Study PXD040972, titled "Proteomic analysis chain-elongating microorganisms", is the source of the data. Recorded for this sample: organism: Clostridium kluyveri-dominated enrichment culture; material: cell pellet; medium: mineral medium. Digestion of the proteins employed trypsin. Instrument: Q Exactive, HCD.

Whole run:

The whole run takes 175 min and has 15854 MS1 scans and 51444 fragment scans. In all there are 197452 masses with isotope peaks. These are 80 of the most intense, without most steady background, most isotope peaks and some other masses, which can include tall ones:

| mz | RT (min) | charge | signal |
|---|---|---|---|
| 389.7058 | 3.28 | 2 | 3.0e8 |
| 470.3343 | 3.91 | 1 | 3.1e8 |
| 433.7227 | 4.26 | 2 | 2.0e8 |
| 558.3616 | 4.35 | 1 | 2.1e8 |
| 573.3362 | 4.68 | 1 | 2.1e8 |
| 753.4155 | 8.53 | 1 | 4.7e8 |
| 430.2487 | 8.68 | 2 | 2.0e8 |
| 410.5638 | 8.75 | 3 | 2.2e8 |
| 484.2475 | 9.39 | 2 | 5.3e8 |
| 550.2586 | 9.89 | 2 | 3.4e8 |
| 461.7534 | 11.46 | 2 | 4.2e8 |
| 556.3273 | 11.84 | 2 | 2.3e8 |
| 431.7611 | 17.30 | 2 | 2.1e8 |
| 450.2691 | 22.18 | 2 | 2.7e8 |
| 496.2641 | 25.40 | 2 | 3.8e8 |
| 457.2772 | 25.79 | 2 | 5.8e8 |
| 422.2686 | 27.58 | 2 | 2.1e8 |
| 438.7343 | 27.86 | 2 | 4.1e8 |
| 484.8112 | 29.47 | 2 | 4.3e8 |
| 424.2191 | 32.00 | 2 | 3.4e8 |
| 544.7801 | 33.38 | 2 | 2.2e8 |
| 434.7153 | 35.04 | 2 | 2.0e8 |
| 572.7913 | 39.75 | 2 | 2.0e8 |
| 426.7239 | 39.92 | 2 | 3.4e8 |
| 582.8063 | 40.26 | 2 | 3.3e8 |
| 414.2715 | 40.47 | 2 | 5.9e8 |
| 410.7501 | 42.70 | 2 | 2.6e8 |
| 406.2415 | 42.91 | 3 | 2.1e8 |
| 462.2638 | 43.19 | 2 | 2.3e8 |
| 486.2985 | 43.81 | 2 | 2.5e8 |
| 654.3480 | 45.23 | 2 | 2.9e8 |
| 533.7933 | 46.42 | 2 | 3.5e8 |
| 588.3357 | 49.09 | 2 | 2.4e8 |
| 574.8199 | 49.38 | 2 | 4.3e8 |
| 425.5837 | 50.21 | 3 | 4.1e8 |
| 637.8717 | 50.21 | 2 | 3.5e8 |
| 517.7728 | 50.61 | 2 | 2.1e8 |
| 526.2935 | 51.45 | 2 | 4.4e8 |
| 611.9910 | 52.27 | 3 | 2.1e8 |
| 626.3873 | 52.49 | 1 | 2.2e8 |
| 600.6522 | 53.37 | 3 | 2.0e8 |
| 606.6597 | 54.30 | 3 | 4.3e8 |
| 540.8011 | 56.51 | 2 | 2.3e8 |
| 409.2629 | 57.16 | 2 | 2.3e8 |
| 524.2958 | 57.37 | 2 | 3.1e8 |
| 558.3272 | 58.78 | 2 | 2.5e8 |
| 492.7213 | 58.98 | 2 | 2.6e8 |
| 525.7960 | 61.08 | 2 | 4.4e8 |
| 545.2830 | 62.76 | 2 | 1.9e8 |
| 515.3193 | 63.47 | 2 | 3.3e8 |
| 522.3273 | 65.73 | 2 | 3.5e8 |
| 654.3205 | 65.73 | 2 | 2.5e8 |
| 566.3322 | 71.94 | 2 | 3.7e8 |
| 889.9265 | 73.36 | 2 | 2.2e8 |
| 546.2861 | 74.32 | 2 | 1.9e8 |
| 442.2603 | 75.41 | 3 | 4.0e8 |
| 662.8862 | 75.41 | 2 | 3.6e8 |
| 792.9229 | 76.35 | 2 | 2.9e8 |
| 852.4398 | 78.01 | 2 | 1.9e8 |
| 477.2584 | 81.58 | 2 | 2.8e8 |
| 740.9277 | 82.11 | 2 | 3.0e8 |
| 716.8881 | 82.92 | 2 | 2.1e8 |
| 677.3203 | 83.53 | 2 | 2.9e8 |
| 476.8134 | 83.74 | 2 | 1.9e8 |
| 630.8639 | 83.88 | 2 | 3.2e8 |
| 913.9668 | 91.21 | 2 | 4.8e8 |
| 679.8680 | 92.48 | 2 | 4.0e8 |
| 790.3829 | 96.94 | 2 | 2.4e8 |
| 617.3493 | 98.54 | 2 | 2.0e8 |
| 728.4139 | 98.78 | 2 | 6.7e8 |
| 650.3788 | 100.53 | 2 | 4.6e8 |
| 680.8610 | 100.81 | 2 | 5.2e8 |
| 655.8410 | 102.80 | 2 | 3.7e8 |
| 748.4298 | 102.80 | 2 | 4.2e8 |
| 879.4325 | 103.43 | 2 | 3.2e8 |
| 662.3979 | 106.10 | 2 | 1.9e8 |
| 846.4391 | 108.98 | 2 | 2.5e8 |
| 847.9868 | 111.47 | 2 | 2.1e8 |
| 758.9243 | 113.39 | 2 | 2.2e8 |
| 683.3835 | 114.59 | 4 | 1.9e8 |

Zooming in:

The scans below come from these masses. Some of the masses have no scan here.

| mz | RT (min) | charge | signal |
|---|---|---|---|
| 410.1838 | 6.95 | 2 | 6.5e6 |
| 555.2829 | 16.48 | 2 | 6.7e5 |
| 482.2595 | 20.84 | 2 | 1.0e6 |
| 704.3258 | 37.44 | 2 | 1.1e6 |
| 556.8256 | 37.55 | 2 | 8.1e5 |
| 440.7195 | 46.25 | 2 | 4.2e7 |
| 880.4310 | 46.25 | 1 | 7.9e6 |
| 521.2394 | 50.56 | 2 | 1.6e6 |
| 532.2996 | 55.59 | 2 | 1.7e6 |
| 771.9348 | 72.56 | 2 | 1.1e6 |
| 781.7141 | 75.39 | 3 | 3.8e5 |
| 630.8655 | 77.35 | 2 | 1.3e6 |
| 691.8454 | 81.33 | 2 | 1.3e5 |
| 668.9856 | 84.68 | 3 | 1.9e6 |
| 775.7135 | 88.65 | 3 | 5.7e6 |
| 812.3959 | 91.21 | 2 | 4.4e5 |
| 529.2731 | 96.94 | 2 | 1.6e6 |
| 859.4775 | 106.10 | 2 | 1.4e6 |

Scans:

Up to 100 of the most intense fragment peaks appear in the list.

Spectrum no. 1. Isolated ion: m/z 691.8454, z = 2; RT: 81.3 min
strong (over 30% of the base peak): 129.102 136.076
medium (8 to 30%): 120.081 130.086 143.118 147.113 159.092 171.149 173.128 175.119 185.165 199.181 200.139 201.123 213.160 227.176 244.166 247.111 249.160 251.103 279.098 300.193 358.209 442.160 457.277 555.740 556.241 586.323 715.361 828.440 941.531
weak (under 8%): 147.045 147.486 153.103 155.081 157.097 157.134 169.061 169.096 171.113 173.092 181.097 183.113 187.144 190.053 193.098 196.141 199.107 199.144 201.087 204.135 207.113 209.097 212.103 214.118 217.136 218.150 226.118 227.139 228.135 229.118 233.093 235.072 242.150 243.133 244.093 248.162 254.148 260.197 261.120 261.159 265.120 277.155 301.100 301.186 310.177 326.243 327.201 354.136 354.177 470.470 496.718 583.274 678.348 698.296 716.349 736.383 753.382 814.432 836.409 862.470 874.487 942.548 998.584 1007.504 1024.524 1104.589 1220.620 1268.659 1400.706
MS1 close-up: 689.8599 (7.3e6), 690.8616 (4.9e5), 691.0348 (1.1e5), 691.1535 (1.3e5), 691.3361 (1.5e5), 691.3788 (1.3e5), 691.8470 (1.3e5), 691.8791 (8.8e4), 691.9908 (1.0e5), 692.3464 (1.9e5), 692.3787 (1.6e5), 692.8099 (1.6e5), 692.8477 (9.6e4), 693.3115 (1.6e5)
Fragment ions:
147.113 → y1
244.166 → y2
301.186 → y3
358.209 → y4
457.277 → y5
586.323 → y6
715.361 → y7
828.440 → y8
941.531 → y9
1104.589 → y10
279.098 → b2
442.160 → b3
129.102 → y1-H2O
130.086 → y1-NH3
227.139 → y2-NH3
251.103 → a2
212.103 → int GGP
214.118 → int VGG
136.076 → immonium Y
Ranking: {"YDYLIEEVGGPK": "high"}

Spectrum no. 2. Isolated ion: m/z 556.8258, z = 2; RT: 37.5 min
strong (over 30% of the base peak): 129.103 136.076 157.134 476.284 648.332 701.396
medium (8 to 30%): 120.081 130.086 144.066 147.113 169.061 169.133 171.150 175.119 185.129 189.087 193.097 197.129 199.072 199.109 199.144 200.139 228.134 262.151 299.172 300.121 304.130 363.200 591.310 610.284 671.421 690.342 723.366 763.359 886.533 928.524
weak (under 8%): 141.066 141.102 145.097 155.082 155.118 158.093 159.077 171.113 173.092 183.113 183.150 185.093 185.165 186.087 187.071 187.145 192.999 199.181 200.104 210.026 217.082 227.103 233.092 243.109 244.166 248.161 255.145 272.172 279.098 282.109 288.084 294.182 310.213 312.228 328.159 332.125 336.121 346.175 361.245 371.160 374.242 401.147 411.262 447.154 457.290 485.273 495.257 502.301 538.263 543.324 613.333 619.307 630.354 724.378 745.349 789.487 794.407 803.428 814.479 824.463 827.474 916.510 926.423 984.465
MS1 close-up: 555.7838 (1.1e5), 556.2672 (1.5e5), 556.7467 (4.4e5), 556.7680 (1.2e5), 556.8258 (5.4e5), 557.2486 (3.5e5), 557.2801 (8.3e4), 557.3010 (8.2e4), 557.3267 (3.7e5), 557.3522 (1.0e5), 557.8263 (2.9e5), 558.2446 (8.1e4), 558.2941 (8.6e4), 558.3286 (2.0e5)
Fragment ions:
147.113 → y1
374.242 → y3
502.301 → y4
630.354 → y5
701.396 → y6
814.479 → y7
928.524 → y8
185.129 → b2
299.172 → b3
129.103 → y1-H2O
130.086 → y1-NH3
485.273 → y4-NH3
613.333 → y5-NH3
157.134 → a2
Ranking: {"ALNIAQQNIK": "high"}

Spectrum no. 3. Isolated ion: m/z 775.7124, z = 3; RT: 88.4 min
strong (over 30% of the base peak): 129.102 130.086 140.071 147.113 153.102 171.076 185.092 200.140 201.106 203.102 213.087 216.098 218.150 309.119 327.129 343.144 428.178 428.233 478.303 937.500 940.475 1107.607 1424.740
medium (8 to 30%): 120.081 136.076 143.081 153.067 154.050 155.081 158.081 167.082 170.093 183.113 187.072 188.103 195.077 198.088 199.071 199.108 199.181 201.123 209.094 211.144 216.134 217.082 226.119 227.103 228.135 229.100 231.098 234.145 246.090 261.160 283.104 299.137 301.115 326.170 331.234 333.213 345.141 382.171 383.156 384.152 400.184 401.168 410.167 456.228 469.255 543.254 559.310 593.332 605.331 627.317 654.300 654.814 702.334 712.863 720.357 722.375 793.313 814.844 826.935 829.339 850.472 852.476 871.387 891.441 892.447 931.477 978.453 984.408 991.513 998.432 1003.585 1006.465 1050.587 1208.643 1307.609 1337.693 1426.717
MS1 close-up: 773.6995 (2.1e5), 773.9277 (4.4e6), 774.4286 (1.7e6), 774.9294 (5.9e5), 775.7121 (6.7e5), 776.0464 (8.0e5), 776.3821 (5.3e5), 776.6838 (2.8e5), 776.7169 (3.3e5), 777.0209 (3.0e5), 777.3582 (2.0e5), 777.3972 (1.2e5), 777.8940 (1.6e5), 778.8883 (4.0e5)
Fragment ions:
147.113 → y1
218.150 → y2
331.234 → y3
478.303 → y4
593.332 → y5
722.375 → y6
850.472 → y7
937.500 → y8
469.255 → y8^2+
1050.587 → y9
1107.607 → y10
1208.643 → y11
1337.693 → y12
1424.740 → y13
712.863 → y13^2+
940.475 → y17^2+
231.098 → b2
345.141 → b3
129.102 → y1-H2O
130.086 → y1-NH3
200.140 → y2-H2O
201.123 → y2-NH3
931.477 → y17-H2O^2+
213.087 → b2-H2O
327.129 → b3-H2O
428.178 → b4-H2O
203.102 → a2
343.144 → int PMN
456.228 → int PMNI
120.081 → immonium F
Ranking: {"ETNTPMNISETGISKEDFLAK": "high"}

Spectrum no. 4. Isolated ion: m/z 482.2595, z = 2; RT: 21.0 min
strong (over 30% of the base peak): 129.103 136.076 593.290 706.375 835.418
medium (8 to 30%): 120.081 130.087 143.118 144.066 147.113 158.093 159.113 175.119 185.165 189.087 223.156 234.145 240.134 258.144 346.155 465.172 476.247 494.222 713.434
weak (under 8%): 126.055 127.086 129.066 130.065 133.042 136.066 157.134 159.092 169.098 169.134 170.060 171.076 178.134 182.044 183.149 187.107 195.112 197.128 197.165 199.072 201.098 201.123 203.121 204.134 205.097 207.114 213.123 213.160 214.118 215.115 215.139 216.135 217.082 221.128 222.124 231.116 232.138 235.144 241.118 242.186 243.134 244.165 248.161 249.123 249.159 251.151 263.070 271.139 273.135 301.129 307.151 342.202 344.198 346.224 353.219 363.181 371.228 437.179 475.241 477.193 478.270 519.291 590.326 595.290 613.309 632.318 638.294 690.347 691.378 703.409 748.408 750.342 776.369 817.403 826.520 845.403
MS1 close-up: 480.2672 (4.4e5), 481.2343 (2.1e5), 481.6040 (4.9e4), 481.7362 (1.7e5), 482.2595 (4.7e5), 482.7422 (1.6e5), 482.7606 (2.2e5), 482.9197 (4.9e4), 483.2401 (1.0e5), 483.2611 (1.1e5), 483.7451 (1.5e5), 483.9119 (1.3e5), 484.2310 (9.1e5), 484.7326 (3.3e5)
Fragment ions:
175.119 → y1
232.138 → y2
363.181 → y3
494.222 → y4
593.290 → y5
706.375 → y6
835.418 → y7
258.144 → b2
371.228 → b3
158.093 → y1-NH3
215.115 → y2-NH3
346.155 → y3-NH3
477.193 → y4-NH3
817.403 → y7-H2O
240.134 → b2-H2O
241.118 → b2-NH3
353.219 → b3-H2O
342.202 → int EIV
344.198 → int IVM
475.241 → int IVMM
Ranking: {"KEIVMMGR": "high"}

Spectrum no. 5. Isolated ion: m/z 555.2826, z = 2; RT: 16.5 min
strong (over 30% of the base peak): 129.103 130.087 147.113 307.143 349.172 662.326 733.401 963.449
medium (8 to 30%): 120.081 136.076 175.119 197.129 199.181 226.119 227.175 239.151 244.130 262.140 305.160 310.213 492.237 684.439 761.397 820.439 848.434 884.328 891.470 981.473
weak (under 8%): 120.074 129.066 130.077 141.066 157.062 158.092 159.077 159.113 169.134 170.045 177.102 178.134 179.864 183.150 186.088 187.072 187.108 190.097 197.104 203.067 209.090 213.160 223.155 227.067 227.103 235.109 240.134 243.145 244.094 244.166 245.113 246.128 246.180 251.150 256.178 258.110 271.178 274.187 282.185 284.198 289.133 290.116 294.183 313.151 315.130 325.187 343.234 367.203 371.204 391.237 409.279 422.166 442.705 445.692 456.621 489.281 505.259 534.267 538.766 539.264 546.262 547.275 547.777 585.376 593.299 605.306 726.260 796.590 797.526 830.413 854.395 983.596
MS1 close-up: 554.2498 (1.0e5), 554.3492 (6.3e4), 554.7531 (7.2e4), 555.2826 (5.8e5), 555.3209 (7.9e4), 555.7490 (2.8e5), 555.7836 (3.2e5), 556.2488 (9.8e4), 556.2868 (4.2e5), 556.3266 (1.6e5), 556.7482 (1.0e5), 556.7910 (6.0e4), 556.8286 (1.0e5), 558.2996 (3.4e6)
Fragment ions:
147.113 → y1
262.140 → y2
349.172 → y3
505.259 → y5
854.395 → y8
256.178 → b2
371.204 → b3
605.306 → b5
662.326 → b6
761.397 → b7
848.434 → b8
963.449 → b9
129.103 → y1-H2O
130.087 → y1-NH3
244.130 → y2-H2O
245.113 → y2-NH3
239.151 → b2-NH3
830.413 → b8-H2O
733.401 → a7
120.081 → immonium F
Ranking: {"VRDFSGVSDK": "high"}

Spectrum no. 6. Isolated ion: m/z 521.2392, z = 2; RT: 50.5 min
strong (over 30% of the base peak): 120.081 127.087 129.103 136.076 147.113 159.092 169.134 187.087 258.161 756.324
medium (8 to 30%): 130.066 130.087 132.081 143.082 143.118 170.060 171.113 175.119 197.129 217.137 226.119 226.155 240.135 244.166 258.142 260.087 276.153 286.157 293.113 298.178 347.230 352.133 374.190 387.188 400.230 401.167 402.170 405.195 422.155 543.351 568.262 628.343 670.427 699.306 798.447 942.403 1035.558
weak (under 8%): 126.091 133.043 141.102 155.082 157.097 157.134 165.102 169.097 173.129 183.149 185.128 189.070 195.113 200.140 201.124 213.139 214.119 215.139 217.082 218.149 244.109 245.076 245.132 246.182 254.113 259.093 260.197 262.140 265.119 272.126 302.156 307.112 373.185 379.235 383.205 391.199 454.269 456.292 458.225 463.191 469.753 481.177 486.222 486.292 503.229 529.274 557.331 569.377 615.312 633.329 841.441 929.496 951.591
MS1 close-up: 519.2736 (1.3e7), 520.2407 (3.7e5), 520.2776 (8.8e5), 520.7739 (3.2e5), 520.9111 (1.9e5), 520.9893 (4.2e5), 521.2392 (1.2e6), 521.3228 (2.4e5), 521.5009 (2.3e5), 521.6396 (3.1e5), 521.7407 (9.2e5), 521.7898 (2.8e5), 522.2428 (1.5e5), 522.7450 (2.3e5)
Fragment ions:
147.113 → y1
276.153 → y2
405.195 → y3
568.262 → y4
699.306 → y5
756.324 → y6
942.403 → y7
286.157 → b2
129.103 → y1-H2O
130.087 → y1-NH3
258.142 → y2-H2O
387.188 → y3-H2O
463.191 → y7-NH3^2+
258.161 → a2
352.133 → int GMY
422.155 → int YEE
481.177 → int GMYE
136.076 → immonium Y
159.092 → immonium W
Ranking: {"VWGMYEEK": "high"}

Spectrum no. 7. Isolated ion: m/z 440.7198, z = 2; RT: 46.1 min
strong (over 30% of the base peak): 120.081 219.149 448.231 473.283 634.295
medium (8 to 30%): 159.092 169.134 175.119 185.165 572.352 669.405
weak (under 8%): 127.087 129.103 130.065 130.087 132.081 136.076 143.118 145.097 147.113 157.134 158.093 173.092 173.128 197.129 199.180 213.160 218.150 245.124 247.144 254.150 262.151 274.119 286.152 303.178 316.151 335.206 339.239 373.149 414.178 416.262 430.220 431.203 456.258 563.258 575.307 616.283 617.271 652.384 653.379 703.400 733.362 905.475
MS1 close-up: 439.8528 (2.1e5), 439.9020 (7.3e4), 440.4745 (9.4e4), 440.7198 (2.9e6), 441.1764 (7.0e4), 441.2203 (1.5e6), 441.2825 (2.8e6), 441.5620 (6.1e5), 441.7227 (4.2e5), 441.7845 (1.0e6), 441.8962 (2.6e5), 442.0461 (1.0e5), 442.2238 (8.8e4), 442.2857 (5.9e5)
Fragment ions:
175.119 → y1
262.151 → y2
448.231 → y3
563.258 → y4
634.295 → y5
733.362 → y6
247.144 → b2
158.093 → y1-NH3
245.124 → y2-NH3
430.220 → y3-H2O
431.203 → y3-NH3
616.283 → y5-H2O
617.271 → y5-NH3
219.149 → a2
274.119 → int WS
373.149 → int ADW
120.081 → immonium F
159.092 → immonium W
Ranking: {"FVADWSR": "high"}

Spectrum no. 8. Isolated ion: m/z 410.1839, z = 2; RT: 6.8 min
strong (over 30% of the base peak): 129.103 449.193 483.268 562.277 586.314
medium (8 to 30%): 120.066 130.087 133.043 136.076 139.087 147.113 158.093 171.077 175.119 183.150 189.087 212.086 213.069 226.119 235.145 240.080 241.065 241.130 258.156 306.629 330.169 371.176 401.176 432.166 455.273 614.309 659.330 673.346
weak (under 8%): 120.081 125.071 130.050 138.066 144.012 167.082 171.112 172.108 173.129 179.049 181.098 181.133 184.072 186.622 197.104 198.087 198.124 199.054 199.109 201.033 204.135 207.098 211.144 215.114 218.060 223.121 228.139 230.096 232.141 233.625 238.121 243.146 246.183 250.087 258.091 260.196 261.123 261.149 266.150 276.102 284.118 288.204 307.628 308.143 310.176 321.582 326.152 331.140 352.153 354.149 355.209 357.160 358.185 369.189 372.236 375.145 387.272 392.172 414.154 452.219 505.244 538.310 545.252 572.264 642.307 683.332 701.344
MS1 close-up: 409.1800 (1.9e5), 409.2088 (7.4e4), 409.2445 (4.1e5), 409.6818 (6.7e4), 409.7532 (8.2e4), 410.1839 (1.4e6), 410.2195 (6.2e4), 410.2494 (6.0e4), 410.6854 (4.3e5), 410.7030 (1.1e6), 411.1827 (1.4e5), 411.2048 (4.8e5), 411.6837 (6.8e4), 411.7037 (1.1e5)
Fragment ions: nothing assigned
Ranking: unassigned

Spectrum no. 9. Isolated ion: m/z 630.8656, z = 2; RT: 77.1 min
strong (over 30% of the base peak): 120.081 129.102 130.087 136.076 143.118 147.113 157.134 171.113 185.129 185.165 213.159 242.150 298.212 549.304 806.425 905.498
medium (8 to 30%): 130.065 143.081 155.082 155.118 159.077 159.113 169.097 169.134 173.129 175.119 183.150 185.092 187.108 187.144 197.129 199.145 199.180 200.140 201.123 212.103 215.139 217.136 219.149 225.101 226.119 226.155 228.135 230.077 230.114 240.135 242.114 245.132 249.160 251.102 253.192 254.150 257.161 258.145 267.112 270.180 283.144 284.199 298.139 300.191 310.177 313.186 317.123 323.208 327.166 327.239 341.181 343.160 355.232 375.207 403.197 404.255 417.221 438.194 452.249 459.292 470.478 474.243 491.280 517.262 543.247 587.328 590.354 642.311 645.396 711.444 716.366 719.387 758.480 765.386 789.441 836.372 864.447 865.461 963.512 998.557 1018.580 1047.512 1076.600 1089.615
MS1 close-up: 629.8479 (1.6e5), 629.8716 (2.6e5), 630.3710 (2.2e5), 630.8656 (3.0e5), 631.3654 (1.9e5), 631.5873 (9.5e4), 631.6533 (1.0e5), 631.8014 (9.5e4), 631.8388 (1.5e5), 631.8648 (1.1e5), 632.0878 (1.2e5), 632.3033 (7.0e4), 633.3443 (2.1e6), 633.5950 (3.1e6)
Fragment ions:
147.113 → y1
404.255 → y4
491.280 → y5
590.354 → y6
719.387 → y7
806.425 → y8
905.498 → y9
1018.580 → y10
1089.615 → y11
171.113 → b2
242.150 → b3
355.232 → b4
129.102 → y1-H2O
130.087 → y1-NH3
143.118 → a2
327.239 → a4
240.135 → int GTV-H2O
258.145 → int GTV
284.199 → int AIV
298.212 → int LAI
300.191 → int IVS
Ranking: {"GLAIVSEVSGTVK picked at isotope +1": "high"}

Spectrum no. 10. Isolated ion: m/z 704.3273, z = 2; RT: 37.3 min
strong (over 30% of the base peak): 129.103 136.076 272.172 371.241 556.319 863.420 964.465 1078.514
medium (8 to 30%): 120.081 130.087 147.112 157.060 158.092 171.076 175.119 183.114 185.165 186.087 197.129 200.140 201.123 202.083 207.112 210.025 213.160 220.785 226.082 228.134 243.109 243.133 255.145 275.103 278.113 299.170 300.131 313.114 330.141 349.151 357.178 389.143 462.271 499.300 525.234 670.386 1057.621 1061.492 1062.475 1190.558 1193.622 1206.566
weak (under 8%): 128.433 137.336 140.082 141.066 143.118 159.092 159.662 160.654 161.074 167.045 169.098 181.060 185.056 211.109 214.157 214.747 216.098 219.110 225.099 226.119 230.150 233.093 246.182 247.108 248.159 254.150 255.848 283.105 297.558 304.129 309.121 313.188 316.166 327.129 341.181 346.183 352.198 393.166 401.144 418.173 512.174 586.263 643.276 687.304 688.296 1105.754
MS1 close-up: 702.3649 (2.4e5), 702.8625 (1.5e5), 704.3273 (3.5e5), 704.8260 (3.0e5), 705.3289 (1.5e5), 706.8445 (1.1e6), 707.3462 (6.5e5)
Fragment ions:
175.119 → y1
272.172 → y2
371.241 → y3
499.300 → y4
556.319 → y5
352.198 → y6^2+
863.420 → y7
964.465 → y8
1078.514 → y9
1206.566 → y10
202.083 → b2
330.141 → b3
158.092 → y1-NH3
255.145 → y2-NH3
1061.492 → y9-NH3
185.056 → b2-NH3
313.114 → b3-NH3
120.081 → immonium F
Ranking: {"SNQNTC(+57.02)FGQVPR": "high"}

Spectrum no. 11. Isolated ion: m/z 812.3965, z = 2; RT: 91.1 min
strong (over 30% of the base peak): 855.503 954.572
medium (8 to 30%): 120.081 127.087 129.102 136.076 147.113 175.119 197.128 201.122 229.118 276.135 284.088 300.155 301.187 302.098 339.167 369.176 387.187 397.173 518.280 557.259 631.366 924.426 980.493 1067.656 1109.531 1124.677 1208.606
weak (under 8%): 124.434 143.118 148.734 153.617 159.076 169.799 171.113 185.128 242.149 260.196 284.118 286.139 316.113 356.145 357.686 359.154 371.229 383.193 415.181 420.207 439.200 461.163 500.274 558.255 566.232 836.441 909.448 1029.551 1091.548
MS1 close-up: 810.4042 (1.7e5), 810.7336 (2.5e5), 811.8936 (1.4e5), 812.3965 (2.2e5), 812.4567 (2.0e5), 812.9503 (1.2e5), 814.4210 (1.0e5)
Fragment ions:
147.113 → y1
260.196 → y2
518.280 → y4
631.366 → y5
909.448 → y7
980.493 → y8
1109.531 → y9
1208.606 → y10
302.098 → b3
415.181 → b4
129.102 → y1-H2O
371.229 → y3-H2O
500.274 → y4-H2O
284.088 → b3-H2O
397.173 → b4-H2O
159.076 → a2
387.187 → a4
286.139 → int GDI
300.155 → int VEA
136.076 → immonium Y
Ranking: {"EGDIVEAYDIEEIK picked at isotope +1": "high"}

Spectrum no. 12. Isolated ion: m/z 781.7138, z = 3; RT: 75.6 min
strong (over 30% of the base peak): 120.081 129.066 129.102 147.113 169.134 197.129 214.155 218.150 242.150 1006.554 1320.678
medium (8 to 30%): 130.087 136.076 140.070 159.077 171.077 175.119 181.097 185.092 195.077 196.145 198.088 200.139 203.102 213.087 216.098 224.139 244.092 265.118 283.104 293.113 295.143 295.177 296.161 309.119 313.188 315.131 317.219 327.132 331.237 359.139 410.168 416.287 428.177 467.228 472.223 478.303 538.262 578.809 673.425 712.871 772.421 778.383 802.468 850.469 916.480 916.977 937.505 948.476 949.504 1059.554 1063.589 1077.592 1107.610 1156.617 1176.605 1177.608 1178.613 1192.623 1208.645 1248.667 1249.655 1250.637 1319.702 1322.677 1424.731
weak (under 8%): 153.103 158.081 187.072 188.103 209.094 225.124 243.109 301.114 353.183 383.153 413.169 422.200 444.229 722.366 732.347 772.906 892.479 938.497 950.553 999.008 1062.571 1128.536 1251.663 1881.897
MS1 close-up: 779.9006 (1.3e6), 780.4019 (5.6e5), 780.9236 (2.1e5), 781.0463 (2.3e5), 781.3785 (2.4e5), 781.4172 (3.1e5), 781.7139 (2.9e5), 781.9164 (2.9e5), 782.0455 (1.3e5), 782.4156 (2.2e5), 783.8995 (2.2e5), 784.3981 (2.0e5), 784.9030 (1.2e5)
Fragment ions:
147.113 → y1
218.150 → y2
331.237 → y3
478.303 → y4
722.366 → y6
850.469 → y7
937.505 → y8
1107.610 → y10
1208.645 → y11
1424.731 → y13
712.871 → y13^2+
948.476 → y17^2+
999.008 → y18^2+
129.102 → y1-H2O
130.087 → y1-NH3
200.139 → y2-H2O
353.183 → y6-NH3^2+
1319.702 → y12-H2O
1320.678 → y12-NH3
916.480 → y17-CH4SO^2+
213.087 → b2-H2O
327.132 → b3-H2O
428.177 → b4-H2O
203.102 → a2
359.139 → int PM(+15.99)N
472.223 → int PM(+15.99)NI
120.081 → immonium F
916.977 → y17-CH4SO^2+ 13C
Ranking: {"ETNTPM(+15.99)NISETGISKEDFLAK picked at isotope +2": "high"}

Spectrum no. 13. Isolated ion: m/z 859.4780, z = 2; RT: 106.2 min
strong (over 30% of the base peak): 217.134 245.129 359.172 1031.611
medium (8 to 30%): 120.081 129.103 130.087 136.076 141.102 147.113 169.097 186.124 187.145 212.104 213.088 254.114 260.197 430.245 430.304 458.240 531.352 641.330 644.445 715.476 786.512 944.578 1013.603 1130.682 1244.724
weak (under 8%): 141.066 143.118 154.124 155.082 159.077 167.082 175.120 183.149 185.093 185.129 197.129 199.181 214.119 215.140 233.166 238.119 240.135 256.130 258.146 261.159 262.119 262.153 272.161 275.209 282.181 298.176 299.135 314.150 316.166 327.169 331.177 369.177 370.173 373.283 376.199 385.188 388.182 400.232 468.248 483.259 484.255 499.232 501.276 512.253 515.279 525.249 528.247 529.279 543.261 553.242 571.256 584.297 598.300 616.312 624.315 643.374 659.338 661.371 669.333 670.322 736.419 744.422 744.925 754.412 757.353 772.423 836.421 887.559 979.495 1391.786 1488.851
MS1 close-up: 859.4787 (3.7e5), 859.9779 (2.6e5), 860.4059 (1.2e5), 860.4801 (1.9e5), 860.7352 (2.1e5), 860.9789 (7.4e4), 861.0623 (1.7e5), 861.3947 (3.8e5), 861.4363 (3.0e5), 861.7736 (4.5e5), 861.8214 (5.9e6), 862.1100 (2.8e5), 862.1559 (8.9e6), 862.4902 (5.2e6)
Fragment ions:
147.113 → y1
260.197 → y2
373.283 → y3
430.304 → y4
531.352 → y5
644.445 → y6
715.476 → y7
786.512 → y8
887.559 → y9
944.578 → y10
1031.611 → y11
1130.682 → y12
1244.724 → y13
1391.786 → y14
1488.851 → y15
744.925 → y15^2+
159.077 → b2
327.169 → b4
129.103 → y1-H2O
130.087 → y1-NH3
1013.603 → y11-H2O
736.419 → y15-NH3^2+
141.066 → b2-H2O
212.104 → b3-H2O
571.256 → b6-NH3
669.333 → b7-H2O
670.322 → b7-NH3
757.353 → b8-NH3
141.102 → int AP-CO
169.097 → int AP
185.129 → int AL
186.124 → int NV-CO
187.145 → int LT-CO
197.129 → int LT-H2O
214.119 → int NV
215.140 → int LT
217.134 → int PF-CO
238.119 → int SAP-H2O
245.129 → int PF
256.130 → int SAP
262.119 → int FN
272.161 → int LTG
316.166 → int APF
359.172 → int PFN
458.240 → int PFNV
120.081 → immonium F
Ranking: {"ASAPFNVSGTAALTGILK": "high"}

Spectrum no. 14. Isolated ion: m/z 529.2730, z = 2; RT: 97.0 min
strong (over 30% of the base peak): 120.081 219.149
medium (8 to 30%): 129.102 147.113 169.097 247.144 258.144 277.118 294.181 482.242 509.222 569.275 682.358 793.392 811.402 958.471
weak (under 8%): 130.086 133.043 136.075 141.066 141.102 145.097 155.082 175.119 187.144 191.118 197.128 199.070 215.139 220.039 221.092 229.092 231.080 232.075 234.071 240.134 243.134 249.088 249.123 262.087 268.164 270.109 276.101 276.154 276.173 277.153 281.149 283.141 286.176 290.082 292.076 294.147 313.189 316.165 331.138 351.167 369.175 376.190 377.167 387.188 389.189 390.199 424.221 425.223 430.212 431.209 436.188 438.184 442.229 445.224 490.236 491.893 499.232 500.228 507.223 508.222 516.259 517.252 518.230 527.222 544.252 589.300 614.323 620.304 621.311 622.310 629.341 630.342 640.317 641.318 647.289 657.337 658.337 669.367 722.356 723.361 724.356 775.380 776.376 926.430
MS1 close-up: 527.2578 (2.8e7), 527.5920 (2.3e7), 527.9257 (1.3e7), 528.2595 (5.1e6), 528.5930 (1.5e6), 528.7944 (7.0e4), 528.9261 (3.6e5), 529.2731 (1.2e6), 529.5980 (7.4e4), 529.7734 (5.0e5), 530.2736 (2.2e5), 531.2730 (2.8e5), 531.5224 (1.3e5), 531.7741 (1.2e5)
Fragment ions:
147.113 → y1
294.181 → y2
425.223 → y3
482.242 → y4
569.275 → y5
682.358 → y6
811.402 → y7
958.471 → y8
247.144 → b2
376.190 → b3
129.102 → y1-H2O
130.086 → y1-NH3
276.173 → y2-H2O
277.153 → y2-NH3
793.392 → y7-H2O
219.149 → a2
215.139 → int EL-CO
240.134 → int LSG-H2O
243.134 → int EL
249.123 → int FE-CO
258.144 → int LSG
276.101 → int SGM
277.118 → int FE
387.188 → int ELSG
390.199 → int FEL
120.081 → immonium F
Ranking: {"VFELSGMFK": "high"}

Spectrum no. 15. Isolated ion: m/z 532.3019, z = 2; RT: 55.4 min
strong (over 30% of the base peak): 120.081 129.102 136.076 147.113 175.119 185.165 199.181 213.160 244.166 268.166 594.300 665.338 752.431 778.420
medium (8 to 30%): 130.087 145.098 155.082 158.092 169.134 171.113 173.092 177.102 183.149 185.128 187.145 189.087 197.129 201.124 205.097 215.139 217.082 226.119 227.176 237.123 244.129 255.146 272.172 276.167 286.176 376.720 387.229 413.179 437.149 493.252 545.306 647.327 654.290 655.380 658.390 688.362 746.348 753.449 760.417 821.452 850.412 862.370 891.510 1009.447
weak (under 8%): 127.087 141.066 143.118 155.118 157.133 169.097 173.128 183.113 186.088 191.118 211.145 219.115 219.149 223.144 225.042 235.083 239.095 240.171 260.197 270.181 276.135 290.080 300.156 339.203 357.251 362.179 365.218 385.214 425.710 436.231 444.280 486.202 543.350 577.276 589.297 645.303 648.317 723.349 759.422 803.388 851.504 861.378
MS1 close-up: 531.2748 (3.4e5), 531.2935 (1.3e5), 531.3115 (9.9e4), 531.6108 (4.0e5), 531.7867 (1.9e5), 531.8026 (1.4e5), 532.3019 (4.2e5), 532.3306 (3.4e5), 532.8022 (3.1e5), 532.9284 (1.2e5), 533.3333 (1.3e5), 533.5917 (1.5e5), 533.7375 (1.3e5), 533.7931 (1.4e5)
Fragment ions:
175.119 → y1
436.231 → y4
493.252 → y5
594.300 → y6
665.338 → y7
778.420 → y8
891.510 → y9
173.092 → b2
286.176 → b3
158.092 → y1-NH3
362.179 → y3-NH3
577.276 → y6-NH3
647.327 → y7-H2O
648.317 → y7-NH3
760.417 → y8-H2O
155.082 → b2-H2O
268.166 → b3-H2O
145.098 → a2
120.081 → immonium F
Ranking: {"ATLIATGGFGR": "fairly high"}

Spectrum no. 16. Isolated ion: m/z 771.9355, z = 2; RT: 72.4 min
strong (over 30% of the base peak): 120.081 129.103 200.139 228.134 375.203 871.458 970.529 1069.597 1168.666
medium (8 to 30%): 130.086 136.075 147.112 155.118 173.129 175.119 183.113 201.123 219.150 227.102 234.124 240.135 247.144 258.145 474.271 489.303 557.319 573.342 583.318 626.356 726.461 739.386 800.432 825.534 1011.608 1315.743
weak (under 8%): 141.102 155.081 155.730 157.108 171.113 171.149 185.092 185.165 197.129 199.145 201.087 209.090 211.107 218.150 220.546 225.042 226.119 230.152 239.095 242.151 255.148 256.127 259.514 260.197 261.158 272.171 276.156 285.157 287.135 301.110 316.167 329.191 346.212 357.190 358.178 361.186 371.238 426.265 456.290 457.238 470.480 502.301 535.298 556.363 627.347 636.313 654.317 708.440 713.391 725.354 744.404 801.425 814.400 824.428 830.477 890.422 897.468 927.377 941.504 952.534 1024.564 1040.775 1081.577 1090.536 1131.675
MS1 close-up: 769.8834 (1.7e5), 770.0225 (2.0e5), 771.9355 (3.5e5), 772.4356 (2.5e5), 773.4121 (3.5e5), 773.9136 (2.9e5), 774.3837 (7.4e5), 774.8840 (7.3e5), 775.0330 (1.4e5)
Fragment ions:
147.112 → y1
218.150 → y2
489.303 → y5
626.356 → y6
713.391 → y7
800.432 → y8
871.458 → y9
970.529 → y10
1069.597 → y11
535.298 → y11^2+
1168.666 → y12
1315.743 → y13
228.134 → b2
375.203 → b3
474.271 → b4
573.342 → b5
830.477 → b8
129.103 → y1-H2O
130.086 → y1-NH3
201.123 → y2-NH3
211.107 → b2-NH3
357.190 → b3-H2O
358.178 → b3-NH3
200.139 → a2
171.113 → int VA
171.149 → int VV-CO
199.145 → int VV
219.150 → int FV-CO
240.135 → int VAS-H2O
247.144 → int FV
258.145 → int VAS
261.158 → int LF
346.212 → int FVV
120.081 → immonium F
Ranking: {"NLFVVVASSHGTLAK": "high"}

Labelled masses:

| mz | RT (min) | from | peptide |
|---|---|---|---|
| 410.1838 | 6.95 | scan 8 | unknown |
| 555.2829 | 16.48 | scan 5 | VRDFSGVSDK |
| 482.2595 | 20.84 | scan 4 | KEIVMMGR |
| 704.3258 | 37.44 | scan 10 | SNQNTC(+57.02)FGQVPR |
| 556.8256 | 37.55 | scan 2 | ALNIAQQNIK |
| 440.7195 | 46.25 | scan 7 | FVADWSR |
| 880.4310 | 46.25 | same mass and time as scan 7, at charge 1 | FVADWSR |
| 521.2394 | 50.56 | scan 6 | VWGMYEEK |
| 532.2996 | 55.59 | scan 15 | ATLIATGGFGR |
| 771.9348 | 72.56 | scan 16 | NLFVVVASSHGTLAK |
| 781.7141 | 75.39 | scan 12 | ETNTPM(+15.99)NISETGISKEDFLAK picked at isotope +2 |
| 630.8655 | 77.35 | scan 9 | GLAIVSEVSGTVK picked at isotope +1 |
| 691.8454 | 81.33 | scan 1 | YDYLIEEVGGPK |
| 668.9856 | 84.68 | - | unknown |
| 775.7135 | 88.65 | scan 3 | ETNTPMNISETGISKEDFLAK |
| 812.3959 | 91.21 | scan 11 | EGDIVEAYDIEEIK picked at isotope +1 |
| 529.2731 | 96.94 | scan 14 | VFELSGMFK |
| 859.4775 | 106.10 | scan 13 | ASAPFNVSGTAALTGILK |